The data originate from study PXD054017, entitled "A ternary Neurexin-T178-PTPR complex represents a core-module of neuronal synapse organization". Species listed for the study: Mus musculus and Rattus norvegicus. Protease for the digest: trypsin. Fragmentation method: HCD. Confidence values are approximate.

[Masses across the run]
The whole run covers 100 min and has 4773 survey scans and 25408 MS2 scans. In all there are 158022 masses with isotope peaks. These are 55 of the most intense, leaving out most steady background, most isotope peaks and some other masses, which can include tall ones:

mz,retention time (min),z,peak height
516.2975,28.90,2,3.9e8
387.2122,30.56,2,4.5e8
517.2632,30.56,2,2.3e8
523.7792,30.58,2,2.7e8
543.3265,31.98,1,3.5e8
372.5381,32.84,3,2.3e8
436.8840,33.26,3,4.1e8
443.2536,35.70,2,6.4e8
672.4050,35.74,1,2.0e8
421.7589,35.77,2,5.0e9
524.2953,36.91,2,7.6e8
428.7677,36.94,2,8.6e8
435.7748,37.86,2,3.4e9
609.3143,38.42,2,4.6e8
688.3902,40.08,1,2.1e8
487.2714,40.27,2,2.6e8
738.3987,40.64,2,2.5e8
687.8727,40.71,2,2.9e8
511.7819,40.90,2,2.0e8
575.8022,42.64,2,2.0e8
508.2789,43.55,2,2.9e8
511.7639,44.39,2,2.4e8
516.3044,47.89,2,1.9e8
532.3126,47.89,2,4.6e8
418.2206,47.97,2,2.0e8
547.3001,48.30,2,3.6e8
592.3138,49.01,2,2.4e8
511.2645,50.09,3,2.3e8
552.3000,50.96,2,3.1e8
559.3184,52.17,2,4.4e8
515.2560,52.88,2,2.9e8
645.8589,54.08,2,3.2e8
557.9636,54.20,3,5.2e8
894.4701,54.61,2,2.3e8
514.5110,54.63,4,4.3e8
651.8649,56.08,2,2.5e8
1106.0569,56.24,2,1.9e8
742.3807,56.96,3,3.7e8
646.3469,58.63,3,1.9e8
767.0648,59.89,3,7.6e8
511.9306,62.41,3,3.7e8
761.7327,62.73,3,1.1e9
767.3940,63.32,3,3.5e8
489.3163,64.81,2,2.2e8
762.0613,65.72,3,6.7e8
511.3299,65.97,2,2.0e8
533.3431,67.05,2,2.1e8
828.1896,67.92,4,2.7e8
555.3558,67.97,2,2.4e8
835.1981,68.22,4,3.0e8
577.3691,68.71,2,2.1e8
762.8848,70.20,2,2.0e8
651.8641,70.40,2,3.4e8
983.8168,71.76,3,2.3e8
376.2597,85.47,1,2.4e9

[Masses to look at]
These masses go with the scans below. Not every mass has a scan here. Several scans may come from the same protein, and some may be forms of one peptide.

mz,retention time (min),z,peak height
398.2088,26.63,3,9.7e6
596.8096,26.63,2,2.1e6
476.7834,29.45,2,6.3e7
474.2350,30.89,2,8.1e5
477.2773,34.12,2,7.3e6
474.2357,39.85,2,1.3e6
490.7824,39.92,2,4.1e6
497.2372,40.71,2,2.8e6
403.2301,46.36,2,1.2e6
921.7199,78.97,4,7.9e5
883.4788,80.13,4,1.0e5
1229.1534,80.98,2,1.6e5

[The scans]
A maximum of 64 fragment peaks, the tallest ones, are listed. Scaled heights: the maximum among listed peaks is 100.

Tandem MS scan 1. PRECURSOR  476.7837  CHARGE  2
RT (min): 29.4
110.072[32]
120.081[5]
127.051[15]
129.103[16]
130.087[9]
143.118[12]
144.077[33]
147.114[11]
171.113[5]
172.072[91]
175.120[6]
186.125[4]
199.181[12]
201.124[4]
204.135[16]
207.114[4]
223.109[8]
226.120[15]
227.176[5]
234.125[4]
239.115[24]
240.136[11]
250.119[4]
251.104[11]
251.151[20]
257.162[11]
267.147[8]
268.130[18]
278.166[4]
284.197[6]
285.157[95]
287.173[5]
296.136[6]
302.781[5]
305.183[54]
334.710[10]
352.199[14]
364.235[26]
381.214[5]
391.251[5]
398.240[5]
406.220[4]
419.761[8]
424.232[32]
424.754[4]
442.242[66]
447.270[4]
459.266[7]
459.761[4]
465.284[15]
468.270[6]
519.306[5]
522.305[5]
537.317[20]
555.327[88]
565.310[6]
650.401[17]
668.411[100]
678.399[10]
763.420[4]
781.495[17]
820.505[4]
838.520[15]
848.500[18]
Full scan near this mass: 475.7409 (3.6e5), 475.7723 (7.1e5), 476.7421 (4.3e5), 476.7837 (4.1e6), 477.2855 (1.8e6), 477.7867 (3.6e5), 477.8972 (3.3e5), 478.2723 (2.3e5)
Suggested sequence: NGLILHTGK
Assignment confidence: firm
Ion assignments:
ion	m/z
y1	147.114
y2	204.135
y3	305.183
y4	442.242
y5	555.327
y5(2+)	278.166
y6	668.411
y6(2+)	334.710
y7	781.495
y7(2+)	391.251
y8	838.520
y8(2+)	419.761
b2	172.072
b3	285.157
b4	398.240
y1-H2O	129.103
y1-NH3	130.087
y2-H2O	186.125
y3-H2O	287.173
y4-H2O	424.232
y5-H2O	537.317
y6-H2O	650.401
y8-H2O	820.505
b3-H2O	267.147
b3-NH3	268.130
b4-NH3	381.214
a2	144.077
a3	257.162
p-NH3(2+)	468.270
int(GL-CO)	143.118
int(GL)	171.113
int(LI-CO)	199.181
int(LI)	227.176
int(HT)	239.115
int(LH)	251.151
int(GLI)	284.197
int(HTG)	296.136
int(LHT)	352.199
int(ILH)	364.235
int(ILHT)	465.284
imm. H	110.072

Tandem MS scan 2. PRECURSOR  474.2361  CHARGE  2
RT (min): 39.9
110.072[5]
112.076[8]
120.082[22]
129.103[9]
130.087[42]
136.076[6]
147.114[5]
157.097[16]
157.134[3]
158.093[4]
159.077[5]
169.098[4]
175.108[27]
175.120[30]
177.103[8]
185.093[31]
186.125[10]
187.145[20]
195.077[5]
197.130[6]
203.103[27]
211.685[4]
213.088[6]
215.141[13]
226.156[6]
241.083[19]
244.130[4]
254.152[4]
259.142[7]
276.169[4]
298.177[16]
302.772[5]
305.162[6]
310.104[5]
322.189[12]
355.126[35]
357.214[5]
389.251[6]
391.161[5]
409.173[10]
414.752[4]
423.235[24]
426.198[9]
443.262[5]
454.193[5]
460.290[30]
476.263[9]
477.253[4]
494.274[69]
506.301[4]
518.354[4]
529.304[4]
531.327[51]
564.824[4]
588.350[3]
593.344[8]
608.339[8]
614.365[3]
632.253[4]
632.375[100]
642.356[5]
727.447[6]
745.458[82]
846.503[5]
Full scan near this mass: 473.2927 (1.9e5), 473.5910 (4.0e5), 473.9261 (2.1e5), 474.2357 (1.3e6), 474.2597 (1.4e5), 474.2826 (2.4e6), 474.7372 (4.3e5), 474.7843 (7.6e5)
Suggested sequence: EE(-h2o)NVATFR
Assignment confidence: tentative
Other candidates: E(-h2o)ENVATFR (tentative)
The fragments leave the site open.
Ion assignments, taking the likeliest candidate:
ion	m/z
y1	175.120
y2	322.189
y3	423.235
y4	494.274
y5	593.344
b2	241.083
b3	355.126
b4	454.193
y1-NH3	158.093
y2-NH3	305.162
y4-H2O	476.263
y4-NH3	477.253
a2	213.088
a4	426.198
imm. F	120.082

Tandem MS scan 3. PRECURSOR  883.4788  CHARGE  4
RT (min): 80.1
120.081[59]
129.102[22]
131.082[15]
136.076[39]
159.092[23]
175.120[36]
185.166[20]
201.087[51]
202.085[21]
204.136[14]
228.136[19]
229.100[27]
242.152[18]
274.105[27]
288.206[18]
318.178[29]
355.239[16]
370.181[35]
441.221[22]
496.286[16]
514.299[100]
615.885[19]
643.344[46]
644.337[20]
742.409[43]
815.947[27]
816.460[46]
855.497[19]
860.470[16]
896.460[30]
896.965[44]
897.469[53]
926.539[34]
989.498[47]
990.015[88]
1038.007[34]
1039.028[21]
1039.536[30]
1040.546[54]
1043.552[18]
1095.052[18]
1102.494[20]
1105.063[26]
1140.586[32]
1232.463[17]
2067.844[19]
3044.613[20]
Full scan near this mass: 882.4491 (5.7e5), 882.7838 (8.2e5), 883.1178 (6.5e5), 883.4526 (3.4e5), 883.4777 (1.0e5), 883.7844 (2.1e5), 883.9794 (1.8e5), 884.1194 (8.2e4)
Suggested sequence: SADYVNLALKDGAVSLVINLGSGAFEAIVEPVNGK
Assignment confidence: tentative
Ion assignments:
ion	m/z
y2	204.136
y3	318.178
y5	514.299
y6	643.344
y7	742.409
y8	855.497
y9	926.539
b3	274.105
y1-H2O	129.102
a2	131.082
int(GAV)	228.136
imm. F	120.081
imm. Y	136.076

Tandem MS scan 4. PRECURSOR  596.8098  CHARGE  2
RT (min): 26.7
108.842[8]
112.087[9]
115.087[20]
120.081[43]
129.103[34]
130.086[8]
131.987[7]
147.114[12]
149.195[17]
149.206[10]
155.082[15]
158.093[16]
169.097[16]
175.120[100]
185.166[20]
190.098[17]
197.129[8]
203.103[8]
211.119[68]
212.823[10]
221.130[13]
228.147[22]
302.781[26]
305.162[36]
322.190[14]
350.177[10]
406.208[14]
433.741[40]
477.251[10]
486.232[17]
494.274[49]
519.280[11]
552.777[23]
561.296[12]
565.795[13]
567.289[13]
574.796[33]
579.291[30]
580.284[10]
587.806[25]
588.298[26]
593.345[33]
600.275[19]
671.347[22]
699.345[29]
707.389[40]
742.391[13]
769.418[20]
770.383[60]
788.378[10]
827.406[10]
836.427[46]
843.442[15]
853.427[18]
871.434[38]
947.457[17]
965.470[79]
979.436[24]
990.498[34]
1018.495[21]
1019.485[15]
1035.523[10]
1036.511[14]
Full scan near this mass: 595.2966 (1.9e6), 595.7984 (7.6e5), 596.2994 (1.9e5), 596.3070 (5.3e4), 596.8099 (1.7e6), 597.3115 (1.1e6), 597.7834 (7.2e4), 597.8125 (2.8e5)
Suggested sequence: AREENVATFR
Assignment confidence: firm
Ion assignments:
ion	m/z
y1	175.120
y2	322.190
y4	494.274
y5	593.345
y6	707.389
y7	836.427
y8	965.470
y9(2+)	561.296
b2	228.147
b4	486.232
b5	600.275
b6	699.345
b6(2+)	350.177
b7	770.383
b8	871.434
b9	1018.495
y1-NH3	158.093
y2-NH3	305.162
y3-NH3	406.208
y4-NH3	477.251
y8-H2O	947.457
y9-NH3(2+)	552.777
b2-NH3	211.119
b8-H2O	853.427
a6	671.347
a7	742.391
p-H2O(2+)	587.806
p-NH3(2+)	588.298
imm. R-NH3	112.087
imm. F	120.081

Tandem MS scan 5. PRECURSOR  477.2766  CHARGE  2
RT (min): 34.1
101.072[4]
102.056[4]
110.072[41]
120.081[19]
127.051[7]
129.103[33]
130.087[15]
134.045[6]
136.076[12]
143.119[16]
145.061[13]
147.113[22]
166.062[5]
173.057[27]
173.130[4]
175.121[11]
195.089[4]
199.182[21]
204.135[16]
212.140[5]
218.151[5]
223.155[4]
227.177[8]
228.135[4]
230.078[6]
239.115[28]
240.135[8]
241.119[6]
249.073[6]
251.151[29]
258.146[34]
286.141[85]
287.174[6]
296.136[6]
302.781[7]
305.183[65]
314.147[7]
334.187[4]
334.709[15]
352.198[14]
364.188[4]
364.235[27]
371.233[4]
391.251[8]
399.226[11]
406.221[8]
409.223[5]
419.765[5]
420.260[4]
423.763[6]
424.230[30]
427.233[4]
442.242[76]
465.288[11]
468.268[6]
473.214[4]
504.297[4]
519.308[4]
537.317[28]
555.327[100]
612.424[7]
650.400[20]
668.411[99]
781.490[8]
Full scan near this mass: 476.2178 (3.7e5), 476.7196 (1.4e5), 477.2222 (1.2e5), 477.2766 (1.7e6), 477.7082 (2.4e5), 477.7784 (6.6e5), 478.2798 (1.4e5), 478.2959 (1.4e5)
Compared with scan 1, this peptide measures about 0.99 Da heavier. Recurring here: scan 1's y3, y4, y5, y6, y6(2+), y7, y7(2+) and y8(2+). Moved by the same mass: scan 1's b2 to 173.057, b3 to 286.141, b4 to 399.226.
Suggested sequence: N(deam)GLILHTGK
Assignment confidence: firm
Ion assignments:
ion	m/z
y1	147.113
y2	204.135
y3	305.183
y4	442.242
y5	555.327
y6	668.411
y6(2+)	334.709
y7	781.490
y7(2+)	391.251
y8(2+)	419.765
b2	173.057
b3	286.141
b4	399.226
y1-H2O	129.103
y1-NH3	130.087
y3-H2O	287.174
y4-H2O	424.230
y5-H2O	537.317
y6-H2O	650.400
a2	145.061
a3	258.146
a4	371.233
p-H2O(2+)	468.268
int(LI-CO)	199.182
int(LH-CO)	223.155
int(LI)	227.177
int(HT)	239.115
int(LH)	251.151
int(HTG)	296.136
int(LHT-H2O)	334.187
int(LHT)	352.198
int(ILH)	364.235
int(LHTG)	409.223
int(ILHT)	465.288
imm. H	110.072

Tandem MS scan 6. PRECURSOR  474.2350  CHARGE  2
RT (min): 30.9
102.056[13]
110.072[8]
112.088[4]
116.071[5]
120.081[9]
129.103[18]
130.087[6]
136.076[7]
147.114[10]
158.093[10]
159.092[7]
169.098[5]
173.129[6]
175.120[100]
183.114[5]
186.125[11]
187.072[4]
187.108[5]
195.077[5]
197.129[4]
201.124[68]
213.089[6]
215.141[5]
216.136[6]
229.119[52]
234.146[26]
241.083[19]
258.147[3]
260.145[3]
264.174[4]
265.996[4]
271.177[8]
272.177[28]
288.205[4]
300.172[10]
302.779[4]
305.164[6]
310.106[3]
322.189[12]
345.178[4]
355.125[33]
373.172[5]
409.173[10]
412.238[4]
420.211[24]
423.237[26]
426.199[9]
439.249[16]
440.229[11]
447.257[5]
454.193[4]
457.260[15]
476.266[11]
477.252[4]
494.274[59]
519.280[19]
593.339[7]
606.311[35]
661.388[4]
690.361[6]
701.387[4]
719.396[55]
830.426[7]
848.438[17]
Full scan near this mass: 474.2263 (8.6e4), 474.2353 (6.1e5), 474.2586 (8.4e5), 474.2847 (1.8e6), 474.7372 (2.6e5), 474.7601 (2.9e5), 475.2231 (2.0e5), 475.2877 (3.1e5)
Relative to scan 4, the neutral mass is about 245.15 Da lighter. Shared peaks include scan 4's y1, y2, y4 and y5. Shifted by that mass: scan 4's b4 to 241.083 (b2 here), b5 to 355.125 (b3 here), b6 to 454.193 (b4 here).
Suggested sequence: (pyro)-EENVATFR
Assignment confidence: fair
Ion assignments:
ion	m/z
y1	175.120
y2	322.189
y3	423.237
y4	494.274
y5	593.339
b2	241.083
b3	355.125
b4	454.193
y1-NH3	158.093
y2-NH3	305.164
y4-H2O	476.266
y4-NH3	477.252
y6-NH3	690.361
a2	213.089
a4	426.199
imm. E	102.056
imm. R-NH3	112.088
imm. F	120.081

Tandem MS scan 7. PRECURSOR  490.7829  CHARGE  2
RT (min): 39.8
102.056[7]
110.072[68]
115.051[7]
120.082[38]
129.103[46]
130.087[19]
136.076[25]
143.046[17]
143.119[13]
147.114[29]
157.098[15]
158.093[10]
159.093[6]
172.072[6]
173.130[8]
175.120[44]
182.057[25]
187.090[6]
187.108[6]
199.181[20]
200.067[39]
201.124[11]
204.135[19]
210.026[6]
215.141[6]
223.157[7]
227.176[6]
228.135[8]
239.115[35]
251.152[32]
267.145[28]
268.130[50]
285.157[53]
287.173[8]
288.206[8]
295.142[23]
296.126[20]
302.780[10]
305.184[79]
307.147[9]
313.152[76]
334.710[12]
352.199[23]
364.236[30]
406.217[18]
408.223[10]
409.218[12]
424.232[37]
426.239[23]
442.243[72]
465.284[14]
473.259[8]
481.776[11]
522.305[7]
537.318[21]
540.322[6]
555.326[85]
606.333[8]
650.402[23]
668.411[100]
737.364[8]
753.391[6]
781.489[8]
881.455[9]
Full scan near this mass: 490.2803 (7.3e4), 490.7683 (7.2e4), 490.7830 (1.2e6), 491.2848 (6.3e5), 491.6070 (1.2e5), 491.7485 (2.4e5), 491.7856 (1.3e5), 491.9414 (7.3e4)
Relative to scan 1, this peptide measures about 28.00 Da heavier. Shared peaks include that scan's y1, y2, y3, y4, y5, y6, y6(2+) and y7. Moved by the same mass: that scan's b2 to 200.067, b3 to 313.152, b4 to 426.239.
Suggested sequence: (fo)-NGLILHTGK
Assignment confidence: good
Ion assignments:
ion	m/z
y1	147.114
y2	204.135
y3	305.184
y4	442.243
y5	555.326
y6	668.411
y6(2+)	334.710
y7	781.489
b1	143.046
b2	200.067
b3	313.152
b4	426.239
y1-H2O	129.103
y1-NH3	130.087
y2-NH3	187.108
y3-H2O	287.173
y4-H2O	424.232
y5-H2O	537.318
y6-H2O	650.402
b2-H2O	182.057
b3-H2O	295.142
b3-NH3	296.126
b4-H2O	408.223
b8-NH3(2+)	409.218
a1	115.051
a2	172.072
a3	285.157
p-H2O(2+)	481.776
int(LI-CO)	199.181
int(LH-CO)	223.157
int(LI)	227.176
int(HT)	239.115
int(LH)	251.152
int(LHT)	352.199
int(ILH)	364.236
int(ILHT)	465.284
imm. H	110.072

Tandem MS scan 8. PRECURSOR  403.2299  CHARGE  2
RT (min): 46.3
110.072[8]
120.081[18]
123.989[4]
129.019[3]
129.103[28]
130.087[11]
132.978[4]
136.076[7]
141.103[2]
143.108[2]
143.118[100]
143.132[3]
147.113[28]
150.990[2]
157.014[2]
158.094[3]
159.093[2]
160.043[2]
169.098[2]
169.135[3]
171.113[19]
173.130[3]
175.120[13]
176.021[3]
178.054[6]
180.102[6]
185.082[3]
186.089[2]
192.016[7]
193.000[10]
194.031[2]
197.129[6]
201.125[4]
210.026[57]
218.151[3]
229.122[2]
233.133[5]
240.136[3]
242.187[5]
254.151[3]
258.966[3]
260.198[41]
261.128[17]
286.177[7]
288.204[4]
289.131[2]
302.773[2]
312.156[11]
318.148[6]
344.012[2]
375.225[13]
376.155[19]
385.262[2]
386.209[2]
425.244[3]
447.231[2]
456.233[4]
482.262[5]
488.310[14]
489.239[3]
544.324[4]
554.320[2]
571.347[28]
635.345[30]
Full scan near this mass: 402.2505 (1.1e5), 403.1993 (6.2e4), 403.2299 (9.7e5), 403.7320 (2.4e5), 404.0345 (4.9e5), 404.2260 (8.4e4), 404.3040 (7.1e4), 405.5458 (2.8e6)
Suggested sequence: GLM(ox)LDLK
Assignment confidence: firm
Ion assignments:
ion	m/z
y1	147.113
y2	260.198
y3	375.225
y4	488.310
y5	635.345
b2	171.113
b3	318.148
y1-H2O	129.103
y1-NH3	130.087
y2-H2O	242.187
y5-CH4SO	571.347
b3-CH4SO	254.151
b5-CH4SO	482.262
a2	143.118
int(LD-CO)	201.125
int(LD)	229.122
int(LM(ox)-CO)	233.133
int(LM(ox))	261.128
int(M(ox)LD)	376.155
int(LM(ox)LD)	489.239

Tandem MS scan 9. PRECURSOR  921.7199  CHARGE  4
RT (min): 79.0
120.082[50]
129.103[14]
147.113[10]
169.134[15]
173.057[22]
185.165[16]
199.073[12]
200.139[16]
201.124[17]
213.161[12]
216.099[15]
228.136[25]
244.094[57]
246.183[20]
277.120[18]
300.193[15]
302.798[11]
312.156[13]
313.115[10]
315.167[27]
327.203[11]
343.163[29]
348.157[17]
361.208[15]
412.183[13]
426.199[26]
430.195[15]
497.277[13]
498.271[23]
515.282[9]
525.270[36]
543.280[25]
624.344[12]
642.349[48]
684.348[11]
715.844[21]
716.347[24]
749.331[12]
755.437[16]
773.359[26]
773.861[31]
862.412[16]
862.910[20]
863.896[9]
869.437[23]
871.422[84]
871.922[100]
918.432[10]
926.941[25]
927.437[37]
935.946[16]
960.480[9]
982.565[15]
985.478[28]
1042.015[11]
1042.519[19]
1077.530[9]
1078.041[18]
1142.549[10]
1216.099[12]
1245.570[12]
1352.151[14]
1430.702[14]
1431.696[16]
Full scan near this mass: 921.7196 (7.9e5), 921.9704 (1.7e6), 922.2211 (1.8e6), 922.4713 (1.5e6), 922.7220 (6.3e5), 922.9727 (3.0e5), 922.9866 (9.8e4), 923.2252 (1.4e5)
Suggested sequence: DGAVSLVINLGSGAFEAIVEPVN(deam)GKFNDNAWHDVK
Assignment confidence: firm
Ion assignments:
ion	m/z
y1	147.113
y2	246.183
y3	361.208
y4	498.271
y5	684.348
y7	869.437
y10	1245.570
y12	1430.702
y12(2+)	715.844
y13(2+)	773.359
y15(2+)	871.422
y16(2+)	935.946
y17(2+)	985.478
y18(2+)	1042.015
y19(2+)	1077.530
b2	173.057
b3	244.094
b4	343.163
b5	430.195
b6	543.280
b7	642.349
b8	755.437
b10	982.565
y1-H2O	129.103
y15-H2O(2+)	862.412
y15-NH3(2+)	862.910
y16-H2O(2+)	926.941
y16-NH3(2+)	927.437
b5-H2O	412.183
b6-H2O	525.270
b7-H2O	624.344
a3	216.099
a4	315.167
a6	515.282
int(LV-CO)	185.165
int(IN-CO)	200.139
int(SL)	201.124
int(LV)	213.161
int(IN)	228.136
int(FE)	277.120
int(VSL)	300.193
int(PVN(deam))	312.156
int(VIN)	327.203
int(AFE)	348.157
int(PVN(deam)GK)	497.277
imm. F	120.082
y12(2+)+i	716.347
y13(2+)+i	773.861
y15(2+)+i	871.922
y18(2+)+i	1042.519
y19(2+)+i	1078.041
y12+i	1431.696

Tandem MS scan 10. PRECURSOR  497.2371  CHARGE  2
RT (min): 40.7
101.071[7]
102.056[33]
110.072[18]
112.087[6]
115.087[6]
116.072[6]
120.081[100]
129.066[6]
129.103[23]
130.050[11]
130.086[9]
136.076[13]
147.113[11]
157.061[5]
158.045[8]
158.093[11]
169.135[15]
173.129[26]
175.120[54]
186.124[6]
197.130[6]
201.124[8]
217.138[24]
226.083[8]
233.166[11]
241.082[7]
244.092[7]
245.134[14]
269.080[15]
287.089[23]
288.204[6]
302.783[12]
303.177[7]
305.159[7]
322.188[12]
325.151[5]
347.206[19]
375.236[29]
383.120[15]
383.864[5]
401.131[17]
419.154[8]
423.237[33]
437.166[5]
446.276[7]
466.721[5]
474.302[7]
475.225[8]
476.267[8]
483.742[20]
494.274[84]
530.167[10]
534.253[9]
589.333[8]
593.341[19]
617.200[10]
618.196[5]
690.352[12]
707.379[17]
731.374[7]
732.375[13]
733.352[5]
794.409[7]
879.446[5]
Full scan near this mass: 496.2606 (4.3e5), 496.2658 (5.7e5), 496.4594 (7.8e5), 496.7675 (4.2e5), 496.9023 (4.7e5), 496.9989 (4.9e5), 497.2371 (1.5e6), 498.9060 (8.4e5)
Against scan 4, this peptide measures about 199.15 Da lighter. Shared peaks include scan 4's y1, y2, y4, y5 and y6. Shifted by that mass: that scan's b4 to 287.089 (b2 here), b5 to 401.131 (b3 here).
Suggested sequence: (fo)-EENVATFR
Assignment confidence: good
Ion assignments:
ion	m/z
y1	175.120
y2	322.188
y3	423.237
y4	494.274
y5	593.341
y6	707.379
b1	158.045
b2	287.089
b3	401.131
y1-NH3	158.093
y2-NH3	305.159
y4-H2O	476.267
y6-NH3	690.352
b2-H2O	269.080
b3-H2O	383.120
a1	130.050
int(EN-H2O)	226.083
int(EN)	244.092
imm. E	102.056
imm. R-NH3	112.087
imm. F	120.081

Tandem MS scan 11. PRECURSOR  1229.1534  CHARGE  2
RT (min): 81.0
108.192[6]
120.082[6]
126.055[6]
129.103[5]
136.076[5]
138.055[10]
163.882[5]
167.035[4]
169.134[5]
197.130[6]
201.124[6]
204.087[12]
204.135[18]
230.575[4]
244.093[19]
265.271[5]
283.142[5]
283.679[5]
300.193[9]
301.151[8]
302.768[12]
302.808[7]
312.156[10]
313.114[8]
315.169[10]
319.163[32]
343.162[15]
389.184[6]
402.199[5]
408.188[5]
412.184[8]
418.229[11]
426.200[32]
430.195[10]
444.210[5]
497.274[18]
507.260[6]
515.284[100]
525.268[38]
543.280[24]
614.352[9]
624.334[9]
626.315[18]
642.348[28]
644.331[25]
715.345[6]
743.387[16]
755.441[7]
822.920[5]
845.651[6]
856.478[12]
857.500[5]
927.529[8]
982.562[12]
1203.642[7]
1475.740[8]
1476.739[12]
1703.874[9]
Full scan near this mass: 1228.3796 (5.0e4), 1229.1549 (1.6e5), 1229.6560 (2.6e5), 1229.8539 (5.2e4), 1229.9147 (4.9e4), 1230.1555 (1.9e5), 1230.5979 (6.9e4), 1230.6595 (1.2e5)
Compared with scan 9, this peptide measures about 1226.56 Da lighter. Shared peaks include that scan's b3, b4, b5, b6, b7, b8 and b10.
Suggested sequence: DGAVSLVINLGSGAFEAIVEPVN(deam)GK
Assignment confidence: firm
Ion assignments:
ion	m/z
y2	204.135
y3	319.163
y4	418.229
y5	515.284
y6	644.331
y8	856.478
y9	927.529
y11	1203.642
y15	1475.740
b3	244.093
b4	343.162
b5	430.195
b6	543.280
b7	642.348
b8	755.441
b10	982.562
y1-H2O	129.103
y3-H2O	301.151
y6-H2O	626.315
b5-H2O	412.184
b6-H2O	525.268
b7-H2O	624.334
a4	315.169
a5	402.199
a7	614.352
int(PV-CO)	169.134
int(PV)	197.130
int(SL)	201.124
int(VSL)	300.193
int(PVN(deam))	312.156
imm. F	120.082
y15+i	1476.739

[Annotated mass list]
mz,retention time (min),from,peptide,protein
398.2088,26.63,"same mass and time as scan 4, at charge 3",AREENVATFR,Nrxn3
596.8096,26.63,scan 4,AREENVATFR,Nrxn3
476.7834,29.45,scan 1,NGLILHTGK,Nrxn3
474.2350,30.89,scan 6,(pyro)-EENVATFR (uncertain),"Nrxn3, if the peptide is right"
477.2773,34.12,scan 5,N(deam)GLILHTGK,Nrxn3
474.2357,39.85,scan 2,EE(-h2o)NVATFR (site uncertain),Nrxn3
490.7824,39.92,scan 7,(fo)-NGLILHTGK,Nrxn3
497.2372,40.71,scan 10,(fo)-EENVATFR,Nrxn3
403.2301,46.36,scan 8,GLM(ox)LDLK,Nrxn3
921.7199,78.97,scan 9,DGAVSLVINLGSGAFEAIVEPVN(deam)GKFNDNAWHDVK,Nrxn3
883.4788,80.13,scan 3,SADYVNLALKDGAVSLVINLGSGAFEAIVEPVNGK (uncertain),"Nrxn3, if the peptide is right"
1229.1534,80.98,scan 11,DGAVSLVINLGSGAFEAIVEPVN(deam)GK,Nrxn3

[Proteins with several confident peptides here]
- Scans 1, 2, 4, 5, 7, 8, 9, 10 and 11: 6 peptides of Neurexin-3 (Nrxn3, Q6P9K9, Mus musculus). These scans cover residues 174-180, 253-262, 293-301 and 312-346 of its 1571 residues. Scans 3 and 6 may belong here too.